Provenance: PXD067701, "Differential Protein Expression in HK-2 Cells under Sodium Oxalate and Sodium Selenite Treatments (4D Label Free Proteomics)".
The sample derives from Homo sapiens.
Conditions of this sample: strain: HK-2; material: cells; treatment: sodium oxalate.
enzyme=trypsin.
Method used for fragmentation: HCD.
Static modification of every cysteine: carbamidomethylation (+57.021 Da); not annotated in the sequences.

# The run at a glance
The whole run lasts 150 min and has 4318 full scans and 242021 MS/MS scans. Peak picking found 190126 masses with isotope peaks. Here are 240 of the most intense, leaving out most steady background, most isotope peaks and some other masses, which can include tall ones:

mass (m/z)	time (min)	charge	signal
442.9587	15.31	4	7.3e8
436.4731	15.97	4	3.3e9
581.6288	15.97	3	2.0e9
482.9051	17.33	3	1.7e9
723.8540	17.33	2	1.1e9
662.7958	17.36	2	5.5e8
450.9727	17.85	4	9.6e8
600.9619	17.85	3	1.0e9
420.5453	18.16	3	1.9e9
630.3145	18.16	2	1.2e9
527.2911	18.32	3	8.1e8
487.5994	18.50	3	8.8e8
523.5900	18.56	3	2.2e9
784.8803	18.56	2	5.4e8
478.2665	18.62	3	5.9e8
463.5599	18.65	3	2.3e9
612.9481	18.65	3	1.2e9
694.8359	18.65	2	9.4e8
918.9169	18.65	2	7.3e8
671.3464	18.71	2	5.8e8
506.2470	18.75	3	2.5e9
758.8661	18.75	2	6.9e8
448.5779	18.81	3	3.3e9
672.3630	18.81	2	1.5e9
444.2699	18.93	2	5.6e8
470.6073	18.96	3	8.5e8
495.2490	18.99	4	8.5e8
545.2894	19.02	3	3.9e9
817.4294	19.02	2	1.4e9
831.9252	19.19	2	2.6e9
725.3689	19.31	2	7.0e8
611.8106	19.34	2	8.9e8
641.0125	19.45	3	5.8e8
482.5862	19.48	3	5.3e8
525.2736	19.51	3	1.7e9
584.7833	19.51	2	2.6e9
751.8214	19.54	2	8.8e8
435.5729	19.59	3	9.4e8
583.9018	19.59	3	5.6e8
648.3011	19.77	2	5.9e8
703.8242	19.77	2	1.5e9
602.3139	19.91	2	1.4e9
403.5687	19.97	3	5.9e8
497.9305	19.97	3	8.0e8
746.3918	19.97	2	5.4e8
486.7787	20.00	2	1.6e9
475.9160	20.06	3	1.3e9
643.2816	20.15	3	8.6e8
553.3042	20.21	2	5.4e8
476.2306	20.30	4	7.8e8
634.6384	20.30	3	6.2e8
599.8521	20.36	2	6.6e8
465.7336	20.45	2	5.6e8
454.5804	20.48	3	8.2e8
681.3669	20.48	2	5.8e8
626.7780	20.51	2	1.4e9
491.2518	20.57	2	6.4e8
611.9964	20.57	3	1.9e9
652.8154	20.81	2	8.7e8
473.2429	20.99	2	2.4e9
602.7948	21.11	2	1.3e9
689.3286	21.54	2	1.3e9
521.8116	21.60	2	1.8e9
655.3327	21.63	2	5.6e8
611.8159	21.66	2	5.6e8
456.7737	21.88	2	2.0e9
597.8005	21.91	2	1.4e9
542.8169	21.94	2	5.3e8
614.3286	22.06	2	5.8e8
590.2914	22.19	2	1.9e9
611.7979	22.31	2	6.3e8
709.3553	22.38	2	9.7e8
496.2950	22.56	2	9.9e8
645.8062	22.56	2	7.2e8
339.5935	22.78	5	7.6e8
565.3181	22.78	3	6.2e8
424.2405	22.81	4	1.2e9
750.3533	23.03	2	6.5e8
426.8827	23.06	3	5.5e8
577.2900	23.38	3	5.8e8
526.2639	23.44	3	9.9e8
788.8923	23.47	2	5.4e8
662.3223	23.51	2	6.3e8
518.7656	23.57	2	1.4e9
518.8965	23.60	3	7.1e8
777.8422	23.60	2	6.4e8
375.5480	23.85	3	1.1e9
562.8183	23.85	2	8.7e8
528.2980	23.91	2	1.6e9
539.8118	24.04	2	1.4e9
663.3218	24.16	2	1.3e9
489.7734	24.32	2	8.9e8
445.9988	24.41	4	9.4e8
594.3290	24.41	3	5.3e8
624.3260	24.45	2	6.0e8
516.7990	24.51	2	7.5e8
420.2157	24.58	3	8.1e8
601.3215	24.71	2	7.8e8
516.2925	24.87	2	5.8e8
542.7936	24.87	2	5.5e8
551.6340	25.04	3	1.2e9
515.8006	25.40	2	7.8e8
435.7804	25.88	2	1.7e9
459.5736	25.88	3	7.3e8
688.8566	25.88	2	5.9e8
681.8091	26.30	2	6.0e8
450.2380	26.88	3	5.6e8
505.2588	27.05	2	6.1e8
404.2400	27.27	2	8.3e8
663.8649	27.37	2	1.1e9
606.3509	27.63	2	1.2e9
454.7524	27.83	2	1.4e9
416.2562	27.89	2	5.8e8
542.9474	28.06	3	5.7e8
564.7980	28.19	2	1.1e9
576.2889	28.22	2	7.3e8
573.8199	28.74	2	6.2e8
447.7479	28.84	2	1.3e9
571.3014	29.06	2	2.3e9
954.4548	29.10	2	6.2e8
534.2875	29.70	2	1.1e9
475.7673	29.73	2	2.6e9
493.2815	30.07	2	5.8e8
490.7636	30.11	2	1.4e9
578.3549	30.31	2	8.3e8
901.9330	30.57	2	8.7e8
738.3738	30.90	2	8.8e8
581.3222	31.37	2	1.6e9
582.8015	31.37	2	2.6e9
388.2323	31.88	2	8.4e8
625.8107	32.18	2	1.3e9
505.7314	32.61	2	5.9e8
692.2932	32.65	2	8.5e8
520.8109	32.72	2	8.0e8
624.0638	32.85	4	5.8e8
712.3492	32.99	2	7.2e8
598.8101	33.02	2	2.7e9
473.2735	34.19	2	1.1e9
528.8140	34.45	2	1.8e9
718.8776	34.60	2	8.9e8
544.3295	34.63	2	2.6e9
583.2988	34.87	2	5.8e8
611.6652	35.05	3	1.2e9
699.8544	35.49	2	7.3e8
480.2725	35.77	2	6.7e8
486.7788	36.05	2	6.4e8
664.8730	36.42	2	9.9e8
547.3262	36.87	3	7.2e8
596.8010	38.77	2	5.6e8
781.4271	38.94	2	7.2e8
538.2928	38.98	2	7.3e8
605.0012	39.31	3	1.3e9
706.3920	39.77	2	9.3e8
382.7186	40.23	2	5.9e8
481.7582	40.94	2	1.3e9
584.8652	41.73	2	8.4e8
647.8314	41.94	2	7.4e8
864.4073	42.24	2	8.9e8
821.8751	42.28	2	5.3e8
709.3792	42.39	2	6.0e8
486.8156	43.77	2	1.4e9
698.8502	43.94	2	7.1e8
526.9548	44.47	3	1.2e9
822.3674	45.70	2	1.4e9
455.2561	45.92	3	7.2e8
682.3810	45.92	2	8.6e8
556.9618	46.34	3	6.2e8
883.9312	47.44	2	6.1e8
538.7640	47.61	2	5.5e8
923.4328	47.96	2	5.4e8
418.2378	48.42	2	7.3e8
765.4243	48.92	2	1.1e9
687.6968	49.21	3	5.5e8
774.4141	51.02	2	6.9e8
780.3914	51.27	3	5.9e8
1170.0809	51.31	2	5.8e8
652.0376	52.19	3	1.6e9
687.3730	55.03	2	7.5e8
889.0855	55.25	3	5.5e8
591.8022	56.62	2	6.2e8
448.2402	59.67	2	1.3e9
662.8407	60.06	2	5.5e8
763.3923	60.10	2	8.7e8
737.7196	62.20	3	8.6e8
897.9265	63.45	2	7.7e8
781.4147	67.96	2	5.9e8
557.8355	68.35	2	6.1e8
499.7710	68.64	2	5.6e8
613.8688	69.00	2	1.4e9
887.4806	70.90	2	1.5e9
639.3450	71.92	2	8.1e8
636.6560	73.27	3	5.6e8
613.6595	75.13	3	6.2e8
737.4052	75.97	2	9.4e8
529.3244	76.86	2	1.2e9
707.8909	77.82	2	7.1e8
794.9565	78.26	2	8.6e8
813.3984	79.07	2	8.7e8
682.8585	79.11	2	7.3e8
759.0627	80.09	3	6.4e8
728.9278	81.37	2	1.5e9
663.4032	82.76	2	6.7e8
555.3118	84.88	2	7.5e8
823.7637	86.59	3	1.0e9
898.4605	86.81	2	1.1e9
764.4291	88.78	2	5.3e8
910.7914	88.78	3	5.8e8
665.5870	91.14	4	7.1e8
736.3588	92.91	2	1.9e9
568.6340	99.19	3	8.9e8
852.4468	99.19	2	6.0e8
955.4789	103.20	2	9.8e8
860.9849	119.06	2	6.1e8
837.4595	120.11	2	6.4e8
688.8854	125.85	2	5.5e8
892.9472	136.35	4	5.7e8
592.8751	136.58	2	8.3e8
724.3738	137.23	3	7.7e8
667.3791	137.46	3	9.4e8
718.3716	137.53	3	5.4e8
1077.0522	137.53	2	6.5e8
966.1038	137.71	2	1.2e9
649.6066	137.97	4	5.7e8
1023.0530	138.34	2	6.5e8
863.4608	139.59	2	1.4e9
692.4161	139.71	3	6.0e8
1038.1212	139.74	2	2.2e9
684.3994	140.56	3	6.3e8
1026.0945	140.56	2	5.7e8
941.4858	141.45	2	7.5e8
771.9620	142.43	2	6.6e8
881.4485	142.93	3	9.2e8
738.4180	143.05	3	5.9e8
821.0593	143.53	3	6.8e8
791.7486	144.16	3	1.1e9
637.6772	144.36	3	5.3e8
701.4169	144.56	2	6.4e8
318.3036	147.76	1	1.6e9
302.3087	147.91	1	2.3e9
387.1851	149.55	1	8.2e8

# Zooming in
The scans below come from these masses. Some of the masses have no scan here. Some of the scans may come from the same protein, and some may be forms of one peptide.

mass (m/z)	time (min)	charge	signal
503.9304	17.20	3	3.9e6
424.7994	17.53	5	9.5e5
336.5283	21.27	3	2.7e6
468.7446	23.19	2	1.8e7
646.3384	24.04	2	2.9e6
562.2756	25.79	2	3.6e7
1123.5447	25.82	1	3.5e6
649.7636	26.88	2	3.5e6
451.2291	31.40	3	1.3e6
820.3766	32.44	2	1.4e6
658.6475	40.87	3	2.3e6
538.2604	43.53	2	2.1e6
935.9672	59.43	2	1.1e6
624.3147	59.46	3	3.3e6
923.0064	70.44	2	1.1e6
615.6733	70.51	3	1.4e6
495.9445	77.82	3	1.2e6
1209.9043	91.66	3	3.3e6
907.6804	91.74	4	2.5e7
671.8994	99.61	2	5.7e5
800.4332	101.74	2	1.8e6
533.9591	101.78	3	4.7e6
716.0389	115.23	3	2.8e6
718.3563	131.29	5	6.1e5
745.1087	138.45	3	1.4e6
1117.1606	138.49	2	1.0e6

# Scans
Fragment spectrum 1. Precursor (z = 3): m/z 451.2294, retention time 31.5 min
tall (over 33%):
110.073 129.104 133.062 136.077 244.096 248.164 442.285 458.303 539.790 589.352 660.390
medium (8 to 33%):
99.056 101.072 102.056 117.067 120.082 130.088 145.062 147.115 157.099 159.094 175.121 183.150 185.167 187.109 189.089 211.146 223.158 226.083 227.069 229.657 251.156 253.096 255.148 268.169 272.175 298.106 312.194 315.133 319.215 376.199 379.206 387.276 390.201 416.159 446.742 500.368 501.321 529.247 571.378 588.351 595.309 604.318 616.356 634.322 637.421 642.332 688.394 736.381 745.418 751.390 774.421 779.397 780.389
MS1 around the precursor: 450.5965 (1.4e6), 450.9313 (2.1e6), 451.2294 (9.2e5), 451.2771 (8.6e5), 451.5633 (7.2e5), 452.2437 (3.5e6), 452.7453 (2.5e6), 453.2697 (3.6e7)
Matched peaks: 102.056 = E immonium, 117.067 = a_2, 120.082 = F immonium, 136.077 = Y immonium, 145.062 = b_2, 159.094 = W immonium, 175.121 = y_1, 255.148 = y_2-NH3, 272.175 = y_2, 539.790 = y_8++, 595.309 = y_9-H2O++, 736.381 = y_6
Sequence: GSEWRPFGYPR 90%

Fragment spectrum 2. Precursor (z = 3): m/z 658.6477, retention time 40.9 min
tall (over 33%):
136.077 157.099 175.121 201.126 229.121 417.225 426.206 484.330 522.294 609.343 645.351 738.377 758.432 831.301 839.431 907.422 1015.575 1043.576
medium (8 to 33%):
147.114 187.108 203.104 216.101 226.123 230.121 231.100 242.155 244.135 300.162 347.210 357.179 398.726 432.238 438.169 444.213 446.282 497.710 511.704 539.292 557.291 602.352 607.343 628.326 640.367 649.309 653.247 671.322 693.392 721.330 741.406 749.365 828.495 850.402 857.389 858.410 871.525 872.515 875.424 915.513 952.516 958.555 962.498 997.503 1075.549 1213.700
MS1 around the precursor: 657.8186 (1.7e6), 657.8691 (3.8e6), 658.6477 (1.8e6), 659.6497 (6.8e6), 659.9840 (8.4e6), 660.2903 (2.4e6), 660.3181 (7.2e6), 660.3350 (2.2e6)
Matched peaks: 136.077 = Y immonium, 175.121 = y_1, 347.210 = y_3, 438.169 = b_8++, 446.282 = y_4, 511.704 = b_9++, 609.343 = y_5, 738.377 = y_6, 839.431 = y_7, 952.516 = y_8
Sequence: DPDHDHTGFLTEYVATR 90%

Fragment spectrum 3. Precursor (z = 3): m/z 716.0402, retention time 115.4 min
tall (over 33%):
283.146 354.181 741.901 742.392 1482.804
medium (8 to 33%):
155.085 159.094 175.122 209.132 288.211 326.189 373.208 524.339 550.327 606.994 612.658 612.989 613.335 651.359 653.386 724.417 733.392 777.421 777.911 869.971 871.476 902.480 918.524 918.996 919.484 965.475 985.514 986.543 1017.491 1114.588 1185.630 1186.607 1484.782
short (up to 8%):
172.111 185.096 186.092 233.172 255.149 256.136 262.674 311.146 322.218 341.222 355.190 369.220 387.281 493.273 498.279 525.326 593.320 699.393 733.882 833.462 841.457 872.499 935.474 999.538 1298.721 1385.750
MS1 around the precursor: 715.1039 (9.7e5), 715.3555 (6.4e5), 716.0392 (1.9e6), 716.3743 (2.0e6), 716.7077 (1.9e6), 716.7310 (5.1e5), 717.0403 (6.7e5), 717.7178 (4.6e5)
Matched peaks: 175.122 = y_1, 262.674 = y_4++, 283.146 = a_2, 288.211 = y_2, 311.146 = b_2, 354.181 = int. PGQA, 369.220 = int. APSL, 387.281 = y_3, 493.273 = y_8++, 524.339 = y_4, 593.320 = y_10++, 612.658 = y_17+++, 612.989 = y_17+++ M+1, 653.386 = y_5, 724.417 = y_6, 733.392 = y_13-NH3++, 741.901 = y_13++, 777.421 = y_14++, 841.457 = y_15++, 869.971 = y_16++, 1114.588 = y_9, 1185.630 = y_10, 1298.721 = y_11, 1385.750 = y_12, 1482.804 = y_13
Sequence: FYPGQAPSLAENFAEHVLR 90%

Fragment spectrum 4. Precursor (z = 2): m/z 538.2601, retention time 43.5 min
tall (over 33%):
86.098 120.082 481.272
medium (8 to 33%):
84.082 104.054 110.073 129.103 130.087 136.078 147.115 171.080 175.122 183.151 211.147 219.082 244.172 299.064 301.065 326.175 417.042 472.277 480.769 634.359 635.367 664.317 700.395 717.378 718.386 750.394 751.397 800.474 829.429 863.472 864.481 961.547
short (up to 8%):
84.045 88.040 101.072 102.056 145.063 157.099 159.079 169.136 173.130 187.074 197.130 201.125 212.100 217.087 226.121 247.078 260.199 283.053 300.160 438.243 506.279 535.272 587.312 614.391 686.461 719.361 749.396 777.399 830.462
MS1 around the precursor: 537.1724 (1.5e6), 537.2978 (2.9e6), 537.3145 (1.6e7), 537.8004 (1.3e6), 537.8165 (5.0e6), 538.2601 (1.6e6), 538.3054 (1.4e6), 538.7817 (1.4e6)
Matched peaks: 84.045 = E-H2O immonium, 84.082 = K-NH3 immonium, 86.098 = L/I immonium, 88.040 = a_1, 102.056 = E immonium, 104.054 = M immonium, 129.103 = y_1-H2O, 130.087 = y_1-NH3, 147.115 = y_1, 219.082 = a_2, 244.172 = y_2, 247.078 = b_2, 326.175 = int. DLP, 472.277 = y_4, 587.312 = y_5, 700.395 = y_6, 829.429 = y_7
Sequence: DMELDDLPK 90%

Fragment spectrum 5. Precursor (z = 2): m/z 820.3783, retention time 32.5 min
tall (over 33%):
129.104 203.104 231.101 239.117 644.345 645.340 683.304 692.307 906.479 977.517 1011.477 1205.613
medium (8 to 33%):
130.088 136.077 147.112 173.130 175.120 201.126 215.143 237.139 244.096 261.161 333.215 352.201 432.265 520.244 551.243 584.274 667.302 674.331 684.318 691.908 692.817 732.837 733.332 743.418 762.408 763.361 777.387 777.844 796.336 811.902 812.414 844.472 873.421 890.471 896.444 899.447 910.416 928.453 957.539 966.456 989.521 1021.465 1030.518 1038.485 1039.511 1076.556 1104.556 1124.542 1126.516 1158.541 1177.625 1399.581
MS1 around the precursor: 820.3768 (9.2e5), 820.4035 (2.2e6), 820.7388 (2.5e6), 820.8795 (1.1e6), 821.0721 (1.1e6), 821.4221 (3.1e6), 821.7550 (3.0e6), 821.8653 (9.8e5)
Matched peaks: 129.104 = y_1-H2O, 130.088 = y_1-NH3, 147.112 = y_1, 244.096 = b_2, 261.161 = y_2, 763.361 = y_6, 910.416 = y_7, 1021.465 = y_8-NH3, 1038.485 = y_8
Sequence: ENMNLQFENQMNK 60%; or something unlisted 40%

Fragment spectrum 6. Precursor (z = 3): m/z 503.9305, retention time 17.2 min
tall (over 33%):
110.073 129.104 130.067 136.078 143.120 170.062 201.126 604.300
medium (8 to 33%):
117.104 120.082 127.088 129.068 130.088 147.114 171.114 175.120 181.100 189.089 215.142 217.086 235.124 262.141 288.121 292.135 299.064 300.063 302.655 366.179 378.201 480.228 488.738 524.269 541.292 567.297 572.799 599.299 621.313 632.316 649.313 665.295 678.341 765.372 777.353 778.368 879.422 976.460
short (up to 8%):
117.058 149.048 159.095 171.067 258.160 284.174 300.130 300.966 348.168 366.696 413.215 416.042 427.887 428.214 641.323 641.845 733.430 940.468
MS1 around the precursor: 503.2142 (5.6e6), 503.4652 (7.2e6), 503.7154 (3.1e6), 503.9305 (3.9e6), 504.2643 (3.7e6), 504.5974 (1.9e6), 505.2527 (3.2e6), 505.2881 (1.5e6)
Matched peaks: 110.073 = H immonium, 129.104 = y_1-H2O, 130.088 = y_1-NH3, 147.114 = y_1, 201.126 = a_2, 302.655 = y_6++, 348.168 = b_3-H2O, 366.179 = b_3, 366.696 = y_7++, 378.201 = y_4, 427.887 = y_12+++, 524.269 = y_10++, 572.799 = y_11++, 604.300 = y_6, 632.316 = y_12-H2O++, 641.323 = y_12++, 665.295 = b_6, 778.368 = b_7
Sequence: DIHPSDLKPESGSK 99%

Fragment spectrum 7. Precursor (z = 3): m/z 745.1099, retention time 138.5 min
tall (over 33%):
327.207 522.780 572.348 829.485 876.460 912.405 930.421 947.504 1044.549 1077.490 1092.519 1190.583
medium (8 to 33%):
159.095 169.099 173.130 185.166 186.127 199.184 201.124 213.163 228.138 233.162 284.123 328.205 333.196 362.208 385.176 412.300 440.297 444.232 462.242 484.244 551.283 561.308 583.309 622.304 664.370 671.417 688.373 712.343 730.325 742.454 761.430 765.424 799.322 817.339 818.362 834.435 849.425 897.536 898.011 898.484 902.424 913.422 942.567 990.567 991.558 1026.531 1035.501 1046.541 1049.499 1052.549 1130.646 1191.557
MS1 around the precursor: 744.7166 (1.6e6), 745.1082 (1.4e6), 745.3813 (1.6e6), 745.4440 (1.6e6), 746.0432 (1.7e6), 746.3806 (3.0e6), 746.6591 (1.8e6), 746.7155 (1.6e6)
Matched peaks: 185.166 = a_2, 213.163 = b_2, 327.207 = b_3, 362.208 = y_3, 412.300 = a_4, 440.297 = b_4, 572.348 = y_5, 664.370 = int. PPENLI, 671.417 = y_6, 742.454 = y_7, 829.485 = y_8, 942.567 = y_9, 990.567 = b_9, 1130.646 = y_11
Sequence: VLNLPPENLITSISAVPISQK 99%
Probably co-isolated: DGFWSHSIFLPADTVVEWK [z=3] - 333.196 = y_2, 462.242 = y_3, 561.308 = y_4, 761.430 = y_6, 817.339 = b_7, 876.460 = y_7, 930.421 = b_8, 1044.549 = y_9, 1077.490 = b_9, 1190.583 = b_10

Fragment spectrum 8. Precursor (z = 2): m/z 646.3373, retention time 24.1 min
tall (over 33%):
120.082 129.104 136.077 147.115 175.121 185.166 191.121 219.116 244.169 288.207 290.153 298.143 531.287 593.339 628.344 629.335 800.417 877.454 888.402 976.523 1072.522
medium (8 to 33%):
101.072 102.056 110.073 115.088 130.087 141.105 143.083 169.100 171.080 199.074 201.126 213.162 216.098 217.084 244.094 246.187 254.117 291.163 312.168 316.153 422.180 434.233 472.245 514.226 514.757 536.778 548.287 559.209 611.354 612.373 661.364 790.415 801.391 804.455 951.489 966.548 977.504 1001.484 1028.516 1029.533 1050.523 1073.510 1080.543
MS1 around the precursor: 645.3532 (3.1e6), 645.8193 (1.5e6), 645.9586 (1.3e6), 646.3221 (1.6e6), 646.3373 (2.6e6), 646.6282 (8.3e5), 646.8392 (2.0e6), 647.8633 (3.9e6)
Matched peaks: 101.072 = Q immonium, 102.056 = E immonium, 175.121 = y_1, 199.074 = b_2-H2O, 217.084 = b_2, 298.143 = b_3-H2O, 316.153 = b_3, 548.287 = y_5, 661.364 = y_6, 790.415 = y_7, 877.454 = y_8, 976.523 = y_9
Sequence: DTVVSEISTGQR 99%

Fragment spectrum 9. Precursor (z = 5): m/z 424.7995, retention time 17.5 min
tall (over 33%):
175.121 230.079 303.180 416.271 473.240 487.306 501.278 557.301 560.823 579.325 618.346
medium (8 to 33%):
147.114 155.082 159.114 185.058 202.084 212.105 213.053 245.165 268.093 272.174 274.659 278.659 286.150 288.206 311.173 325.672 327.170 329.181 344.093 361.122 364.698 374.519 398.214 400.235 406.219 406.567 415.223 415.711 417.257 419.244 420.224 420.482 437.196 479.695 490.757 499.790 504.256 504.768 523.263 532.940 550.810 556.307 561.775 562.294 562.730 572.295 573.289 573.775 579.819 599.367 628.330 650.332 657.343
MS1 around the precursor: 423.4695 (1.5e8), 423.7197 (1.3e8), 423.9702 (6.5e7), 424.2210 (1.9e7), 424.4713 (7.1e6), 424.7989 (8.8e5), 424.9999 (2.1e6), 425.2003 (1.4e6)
Matched peaks: 175.121 = y_1, 272.174 = y_2, 278.659 = y_4++, 329.181 = y_5++, 364.698 = y_6++, 406.219 = y_7-H2O++, 415.223 = y_7++, 419.244 = y_3, 479.695 = b_9-H2O++, 556.307 = y_4
Sequence: ENHGQADHSPSMTATHFPR 90%

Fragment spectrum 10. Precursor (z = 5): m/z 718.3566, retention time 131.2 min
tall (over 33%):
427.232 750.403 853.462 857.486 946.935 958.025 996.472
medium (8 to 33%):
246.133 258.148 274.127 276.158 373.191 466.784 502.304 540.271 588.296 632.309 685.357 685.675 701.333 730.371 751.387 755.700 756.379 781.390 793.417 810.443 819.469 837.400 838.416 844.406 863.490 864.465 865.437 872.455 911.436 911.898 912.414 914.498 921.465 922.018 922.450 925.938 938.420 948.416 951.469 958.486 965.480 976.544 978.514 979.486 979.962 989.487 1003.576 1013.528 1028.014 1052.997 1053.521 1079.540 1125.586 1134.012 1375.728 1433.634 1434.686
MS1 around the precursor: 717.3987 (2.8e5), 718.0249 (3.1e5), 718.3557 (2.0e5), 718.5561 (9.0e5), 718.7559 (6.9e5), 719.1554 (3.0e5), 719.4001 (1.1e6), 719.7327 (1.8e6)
Matched peaks: 258.148 = y_2-H2O, 276.158 = y_2, 373.191 = int. LQM, 540.271 = b_9++, 751.387 = b_19+++, 755.700 = y_20+++, 781.390 = y_14++, 837.400 = y_15-NH3++, 911.436 = y_16++, 938.420 = y_17-NH3++, 946.935 = y_17++, 951.469 = b_8, 996.472 = y_18++, 1052.997 = y_19++, 1079.540 = b_9, 1433.634 = y_13
Sequence: DVMQNHLLQMLCLVAMEKPASTNSDDVRDEK 90%

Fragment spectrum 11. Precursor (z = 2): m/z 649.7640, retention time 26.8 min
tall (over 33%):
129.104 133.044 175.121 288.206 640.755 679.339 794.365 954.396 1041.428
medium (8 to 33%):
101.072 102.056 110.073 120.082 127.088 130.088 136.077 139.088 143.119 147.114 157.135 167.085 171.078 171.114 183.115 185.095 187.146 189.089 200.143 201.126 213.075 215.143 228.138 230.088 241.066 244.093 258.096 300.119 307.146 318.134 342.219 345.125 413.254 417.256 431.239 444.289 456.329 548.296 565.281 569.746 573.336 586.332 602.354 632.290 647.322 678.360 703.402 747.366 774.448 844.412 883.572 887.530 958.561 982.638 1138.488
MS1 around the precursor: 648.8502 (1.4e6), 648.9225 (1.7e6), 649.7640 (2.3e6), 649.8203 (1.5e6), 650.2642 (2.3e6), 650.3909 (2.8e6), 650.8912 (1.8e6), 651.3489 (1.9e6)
Matched peaks: 102.056 = E immonium, 133.044 = a_1, 175.121 = y_1, 258.096 = b_2, 288.206 = y_2, 345.125 = b_3, 417.256 = y_3, 548.296 = y_4, 569.746 = y_9++, 640.755 = prec-H2O++, 679.339 = y_5, 794.365 = y_6, 954.396 = y_7, 1041.428 = y_8, 1138.488 = y_9
Sequence: CPSCDMMELR 99%

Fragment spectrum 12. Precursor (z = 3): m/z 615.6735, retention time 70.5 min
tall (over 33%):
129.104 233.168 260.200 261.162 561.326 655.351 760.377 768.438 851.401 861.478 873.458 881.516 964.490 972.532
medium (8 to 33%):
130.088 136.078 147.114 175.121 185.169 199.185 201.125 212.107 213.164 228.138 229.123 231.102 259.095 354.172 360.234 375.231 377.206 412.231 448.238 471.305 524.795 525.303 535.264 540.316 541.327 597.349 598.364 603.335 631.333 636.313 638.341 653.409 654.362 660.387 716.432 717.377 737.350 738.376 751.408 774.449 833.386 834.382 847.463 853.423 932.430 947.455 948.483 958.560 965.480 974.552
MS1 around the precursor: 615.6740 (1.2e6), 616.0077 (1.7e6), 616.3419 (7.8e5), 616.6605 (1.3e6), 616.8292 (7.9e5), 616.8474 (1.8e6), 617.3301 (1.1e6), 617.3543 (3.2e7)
Matched peaks: 129.104 = y_1-H2O, 130.088 = y_1-NH3, 147.114 = y_1, 201.125 = a_2, 229.123 = b_2, 260.200 = y_2, 375.231 = y_3, 535.264 = y_4, 636.313 = y_5, 655.351 = b_6, 737.350 = y_6, 751.408 = b_7-NH3, 768.438 = b_7, 833.386 = y_7-H2O, 834.382 = y_7-NH3, 851.401 = y_7, 881.516 = b_8, 947.455 = y_8-NH3, 964.490 = y_8
Sequence: DLKPSNLLLNTTCDLK 95%

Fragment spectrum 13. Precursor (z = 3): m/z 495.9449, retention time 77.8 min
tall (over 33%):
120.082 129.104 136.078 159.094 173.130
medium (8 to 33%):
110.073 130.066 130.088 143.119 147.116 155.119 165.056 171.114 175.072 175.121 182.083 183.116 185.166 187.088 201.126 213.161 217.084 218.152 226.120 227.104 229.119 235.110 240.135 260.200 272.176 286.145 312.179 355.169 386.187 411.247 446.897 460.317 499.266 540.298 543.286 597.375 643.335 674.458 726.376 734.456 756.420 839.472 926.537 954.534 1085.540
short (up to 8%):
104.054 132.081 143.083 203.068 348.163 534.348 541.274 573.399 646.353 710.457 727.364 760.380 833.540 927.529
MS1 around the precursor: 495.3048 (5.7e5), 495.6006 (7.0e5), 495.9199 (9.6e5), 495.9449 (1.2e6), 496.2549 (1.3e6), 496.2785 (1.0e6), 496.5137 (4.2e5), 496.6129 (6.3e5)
Matched peaks: 104.054 = M immonium, 110.073 = H immonium, 129.104 = y_1-H2O, 130.088 = y_1-NH3, 147.116 = y_1, 173.130 = a_2, 183.116 = b_2-H2O, 201.126 = b_2, 260.200 = y_2, 411.247 = y_7-H2O++, 460.317 = y_4, 543.286 = y_9++, 597.375 = y_5, 643.335 = y_11++, 710.457 = y_6, 954.534 = y_8
Sequence: LSTVMDEIHTVLK 99%

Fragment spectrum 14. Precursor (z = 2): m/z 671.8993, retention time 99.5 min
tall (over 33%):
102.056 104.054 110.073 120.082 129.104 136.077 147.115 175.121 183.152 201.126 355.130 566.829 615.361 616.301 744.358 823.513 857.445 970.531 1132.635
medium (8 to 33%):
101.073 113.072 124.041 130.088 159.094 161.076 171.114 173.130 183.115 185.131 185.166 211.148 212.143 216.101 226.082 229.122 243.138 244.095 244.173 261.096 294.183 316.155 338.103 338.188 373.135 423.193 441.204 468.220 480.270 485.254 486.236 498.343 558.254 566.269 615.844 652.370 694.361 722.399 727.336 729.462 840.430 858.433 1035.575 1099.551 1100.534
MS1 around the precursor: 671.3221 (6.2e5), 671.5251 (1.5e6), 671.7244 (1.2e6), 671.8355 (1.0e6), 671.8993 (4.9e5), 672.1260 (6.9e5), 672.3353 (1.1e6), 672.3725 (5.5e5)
Matched peaks: 175.121 = y_1, 183.152 = a_2, 211.148 = b_2, 498.343 = y_4, 566.829 = y_10++, 615.361 = y_11++, 823.513 = y_7, 1035.575 = y_9, 1132.635 = y_10
Sequence: LPPPDPLDLPLR 80%; or something unlisted 20%

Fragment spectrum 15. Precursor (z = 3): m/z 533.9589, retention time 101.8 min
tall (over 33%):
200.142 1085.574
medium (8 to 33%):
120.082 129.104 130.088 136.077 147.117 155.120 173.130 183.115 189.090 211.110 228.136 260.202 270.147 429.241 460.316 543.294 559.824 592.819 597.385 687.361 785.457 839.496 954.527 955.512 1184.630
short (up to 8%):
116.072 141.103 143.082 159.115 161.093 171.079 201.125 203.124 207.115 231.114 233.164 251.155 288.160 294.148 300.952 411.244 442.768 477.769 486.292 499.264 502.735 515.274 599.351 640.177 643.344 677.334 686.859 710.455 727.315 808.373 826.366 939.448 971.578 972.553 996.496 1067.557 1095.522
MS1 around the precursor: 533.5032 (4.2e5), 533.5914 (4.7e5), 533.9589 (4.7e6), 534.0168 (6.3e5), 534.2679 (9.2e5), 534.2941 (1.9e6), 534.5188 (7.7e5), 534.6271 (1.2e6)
Relative to scan 13, this peptide measures about 114.04 Da heavier. The peaks in common include that scan's y_4, y_6, y_8, y_9++ and y_11++.
Matched peaks: 130.088 = y_1-NH3, 173.130 = int. LS-CO, 200.142 = a_2, 201.125 = int. LS, 211.110 = b_2-NH3, 228.136 = b_2, 231.114 = int. VM, 411.244 = y_7-H2O++, 460.316 = y_4, 477.769 = y_8++, 515.274 = b_5, 543.294 = y_9++, 592.819 = y_10++, 643.344 = y_11++, 686.859 = y_12++, 687.361 = y_12++ M+1, 710.455 = y_6, 839.496 = y_7, 954.527 = y_8, 1067.557 = y_9-H2O, 1085.574 = y_9, 1184.630 = y_10
Sequence: NLSTVMDEIHTVLK 99%

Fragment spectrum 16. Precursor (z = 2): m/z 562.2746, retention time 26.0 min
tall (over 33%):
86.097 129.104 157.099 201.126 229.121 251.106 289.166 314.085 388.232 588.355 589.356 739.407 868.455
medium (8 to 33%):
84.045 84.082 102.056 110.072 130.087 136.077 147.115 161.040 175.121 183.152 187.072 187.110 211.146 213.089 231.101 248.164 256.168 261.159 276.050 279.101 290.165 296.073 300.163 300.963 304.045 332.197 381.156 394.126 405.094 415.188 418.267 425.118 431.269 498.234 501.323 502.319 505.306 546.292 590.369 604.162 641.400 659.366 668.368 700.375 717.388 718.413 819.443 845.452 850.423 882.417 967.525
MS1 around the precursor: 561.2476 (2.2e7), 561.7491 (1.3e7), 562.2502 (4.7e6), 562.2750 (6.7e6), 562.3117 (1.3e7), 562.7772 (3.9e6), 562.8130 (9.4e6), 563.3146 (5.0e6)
Matched peaks: 84.082 = K-NH3 immonium, 86.097 = L/I immonium, 129.104 = y_1-H2O, 130.087 = y_1-NH3, 136.077 = Y immonium, 147.115 = y_1, 251.106 = a_2, 261.159 = y_2, 279.101 = b_2, 332.197 = y_3, 394.126 = b_3, 415.188 = int. DALD, 431.269 = y_4, 546.292 = y_5, 659.366 = y_6, 845.452 = y_8
Sequence: DYDALDVANK 98%

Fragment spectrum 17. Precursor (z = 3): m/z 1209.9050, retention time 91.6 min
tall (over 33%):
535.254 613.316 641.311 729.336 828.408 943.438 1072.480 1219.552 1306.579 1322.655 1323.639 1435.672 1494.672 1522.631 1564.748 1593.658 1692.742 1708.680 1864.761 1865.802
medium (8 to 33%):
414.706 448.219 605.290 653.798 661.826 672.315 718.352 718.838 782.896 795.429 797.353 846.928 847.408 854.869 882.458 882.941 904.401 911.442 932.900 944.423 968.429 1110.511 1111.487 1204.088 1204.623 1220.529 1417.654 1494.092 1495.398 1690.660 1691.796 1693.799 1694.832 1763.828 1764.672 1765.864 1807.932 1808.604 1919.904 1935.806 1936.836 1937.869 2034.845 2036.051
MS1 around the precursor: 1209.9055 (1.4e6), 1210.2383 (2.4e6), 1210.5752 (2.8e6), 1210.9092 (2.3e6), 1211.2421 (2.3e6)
Matched peaks: 414.706 = y_8++, 448.219 = y_4, 535.254 = y_5, 605.290 = b_11++, 613.316 = a_5, 641.311 = b_5, 653.798 = y_12++, 661.826 = b_12++, 672.315 = y_6, 729.336 = y_7, 782.896 = b_14++, 797.353 = y_15++, 828.408 = y_8, 846.928 = b_15++, 854.869 = y_16++, 882.458 = b_16++, 904.401 = y_17++, 932.900 = y_18++, 943.438 = y_9, 968.429 = y_19++, 1072.480 = y_10, 1110.511 = b_10, 1219.552 = y_11, 1306.579 = y_12, 1322.655 = b_12, 1522.631 = y_14, 1564.748 = b_14, 1593.658 = y_15, 1691.796 = b_32++
Sequence: FLNEHPGGEEVLLEQAGVDASESFEDVGHSSDAR 99%

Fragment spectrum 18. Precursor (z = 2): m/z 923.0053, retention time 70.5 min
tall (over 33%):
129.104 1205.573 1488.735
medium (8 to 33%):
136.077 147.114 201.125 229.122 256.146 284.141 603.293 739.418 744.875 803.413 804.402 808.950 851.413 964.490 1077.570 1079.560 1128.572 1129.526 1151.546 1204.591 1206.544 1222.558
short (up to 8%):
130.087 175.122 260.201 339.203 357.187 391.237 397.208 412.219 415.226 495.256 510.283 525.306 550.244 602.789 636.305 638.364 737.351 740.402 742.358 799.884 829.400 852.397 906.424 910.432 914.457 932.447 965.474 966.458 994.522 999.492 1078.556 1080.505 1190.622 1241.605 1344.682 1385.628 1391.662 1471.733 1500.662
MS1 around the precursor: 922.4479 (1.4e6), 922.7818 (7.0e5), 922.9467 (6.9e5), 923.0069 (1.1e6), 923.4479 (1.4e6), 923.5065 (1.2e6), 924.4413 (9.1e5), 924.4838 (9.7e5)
The same neutral mass as scan 12, in a different charge state and at about the same time. Recurring here: scan 12's b_2, y_1, y_2, y_5, y_6, y_7 and y_8.
Matched peaks: 129.104 = y_1-H2O, 130.087 = y_1-NH3, 147.114 = y_1, 201.125 = a_2, 229.122 = b_2, 260.201 = y_2, 339.203 = b_3-H2O, 636.305 = y_5, 737.351 = y_6, 808.950 = y_14++, 851.413 = y_7, 964.490 = y_8, 1077.570 = y_9, 1190.622 = y_10, 1471.733 = y_13-NH3
Sequence: DLKPSNLLLNTTCDLK 95%

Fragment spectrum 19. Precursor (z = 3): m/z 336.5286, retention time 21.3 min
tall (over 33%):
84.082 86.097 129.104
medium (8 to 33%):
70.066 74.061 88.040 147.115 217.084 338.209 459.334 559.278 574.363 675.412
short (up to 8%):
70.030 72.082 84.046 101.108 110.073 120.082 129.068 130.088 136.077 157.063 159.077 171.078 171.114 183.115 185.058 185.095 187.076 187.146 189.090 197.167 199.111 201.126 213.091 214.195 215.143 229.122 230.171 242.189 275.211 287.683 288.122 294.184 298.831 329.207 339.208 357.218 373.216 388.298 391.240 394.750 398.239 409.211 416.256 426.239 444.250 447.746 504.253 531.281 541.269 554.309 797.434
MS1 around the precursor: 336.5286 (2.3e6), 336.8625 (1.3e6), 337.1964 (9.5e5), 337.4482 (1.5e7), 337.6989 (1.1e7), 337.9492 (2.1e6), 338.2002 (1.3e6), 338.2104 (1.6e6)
Matched peaks: 70.066 = P immonium, 74.061 = y_1++, 84.082 = K-NH3 immonium, 86.097 = L/I immonium, 88.040 = D immonium, 101.108 = K immonium, 120.082 = F immonium, 129.104 = y_1-H2O, 130.088 = y_1-NH3, 136.077 = Y immonium, 147.115 = y_1, 294.184 = y_2, 298.831 = y_7+++, 391.240 = y_3, 447.746 = y_7++, 504.253 = int. PDKY, 554.309 = y_4, 797.434 = y_6
Sequence: LPDKYPFK 75%; or something unlisted 25%

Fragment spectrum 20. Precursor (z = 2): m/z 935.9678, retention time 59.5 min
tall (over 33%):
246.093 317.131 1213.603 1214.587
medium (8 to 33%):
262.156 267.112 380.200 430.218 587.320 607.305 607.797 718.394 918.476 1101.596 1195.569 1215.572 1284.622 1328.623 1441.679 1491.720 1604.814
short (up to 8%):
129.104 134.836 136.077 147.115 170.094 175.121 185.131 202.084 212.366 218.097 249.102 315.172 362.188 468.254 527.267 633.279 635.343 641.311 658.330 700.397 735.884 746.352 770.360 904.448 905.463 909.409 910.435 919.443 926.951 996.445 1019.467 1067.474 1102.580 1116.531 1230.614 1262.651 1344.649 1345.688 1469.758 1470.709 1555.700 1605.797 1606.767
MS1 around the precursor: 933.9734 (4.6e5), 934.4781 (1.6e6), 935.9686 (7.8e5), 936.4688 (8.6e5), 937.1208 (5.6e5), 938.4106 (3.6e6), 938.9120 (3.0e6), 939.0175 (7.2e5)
Matched peaks: 129.104 = y_1-H2O, 136.077 = Y immonium, 147.115 = y_1, 185.131 = int. AI, 218.097 = a_2, 246.093 = b_2, 317.131 = b_3, 430.218 = b_4, 468.254 = y_4, 607.305 = y_11++, 641.311 = b_6-NH3, 658.330 = b_6, 700.397 = y_6-H2O, 718.394 = y_6, 904.448 = y_8, 926.951 = prec-H2O++, 1019.467 = y_9, 1116.531 = y_10, 1195.569 = y_11-H2O, 1213.603 = y_11, 1328.623 = y_12, 1441.679 = y_13
Sequence: NMAILDPPDADHLYSAK 99%

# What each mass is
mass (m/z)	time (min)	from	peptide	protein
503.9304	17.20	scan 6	DIHPSDLKPESGSK	CYB5B
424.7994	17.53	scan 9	ENHGQADHSPSMTATHFPR	BARGIN (or a close relative)
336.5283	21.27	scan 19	LPDKYPFK (uncertain)	UBE2H, if the peptide is right
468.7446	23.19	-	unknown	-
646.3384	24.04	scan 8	DTVVSEISTGQR	RARS2
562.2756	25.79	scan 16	DYDALDVANK	RPL23A
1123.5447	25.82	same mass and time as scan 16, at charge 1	DYDALDVANK	RPL23A
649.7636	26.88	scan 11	CPSCDMMELR	CCAR1
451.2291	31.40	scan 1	GSEWRPFGYPR	BCS1L
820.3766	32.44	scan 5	ENMNLQFENQMNK (uncertain)	CCAR1, if the peptide is right
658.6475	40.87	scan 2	DPDHDHTGFLTEYVATR	MAPK1
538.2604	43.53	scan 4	DMELDDLPK	MAPK1
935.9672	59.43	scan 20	NMAILDPPDADHLYSAK	CCAR1
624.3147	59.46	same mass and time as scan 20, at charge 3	NMAILDPPDADHLYSAK	CCAR1
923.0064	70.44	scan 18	DLKPSNLLLNTTCDLK	MAPK1 (or a close relative)
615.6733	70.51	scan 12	DLKPSNLLLNTTCDLK	MAPK1 (or a close relative)
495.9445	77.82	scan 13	LSTVMDEIHTVLK	CCAR1
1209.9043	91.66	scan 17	FLNEHPGGEEVLLEQAGVDASESFEDVGHSSDAR	CYB5B
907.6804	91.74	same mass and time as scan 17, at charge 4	FLNEHPGGEEVLLEQAGVDASESFEDVGHSSDAR	CYB5B
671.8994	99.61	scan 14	LPPPDPLDLPLR (uncertain)	SKIC2, if the peptide is right
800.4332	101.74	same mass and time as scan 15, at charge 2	NLSTVMDEIHTVLK	CCAR1
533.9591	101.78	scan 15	NLSTVMDEIHTVLK	CCAR1
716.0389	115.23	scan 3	FYPGQAPSLAENFAEHVLR	BCS1L
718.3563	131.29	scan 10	DVMQNHLLQMLCLVAMEKPASTNSDDVRDEK	G6PD
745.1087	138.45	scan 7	VLNLPPENLITSISAVPISQK	RARS2
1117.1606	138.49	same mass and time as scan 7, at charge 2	VLNLPPENLITSISAVPISQK	RARS2

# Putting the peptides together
- Scans 1 and 3: 2 peptides of Mitochondrial chaperone BCS1 (BCS1L, Q9Y276). These scans cover residues 173-183 and 368-386 of its 419 residues.
- Scans 2, 4, 12 and 18: 3 peptides of Mitogen-activated protein kinase 1 (MAPK1, P28482). These scans cover residues 149-164, 175-191 and 332-340 of its 360 residues. 1 of the peptides could also come from a close relative.
- Scans 6 and 17: 2 peptides of Cytochrome b5 type B (CYB5B, O43169). These scans cover residues 55-88 and 98-111 of its 150 residues.
- Scans 7 and 8: 2 peptides of Probable arginine--tRNA ligase, mitochondrial (RARS2, Q5T160). These scans cover residues 16-36 and 75-86 of its 578 residues.
- Scans 11, 13, 15 and 20: 4 peptides of Cell division cycle and apoptosis regulator protein 1 (CCAR1, Q8IX12). These scans cover residues 373-382, 432-448 and 1117-1130 of its 1150 residues. Scan 5 may belong here too.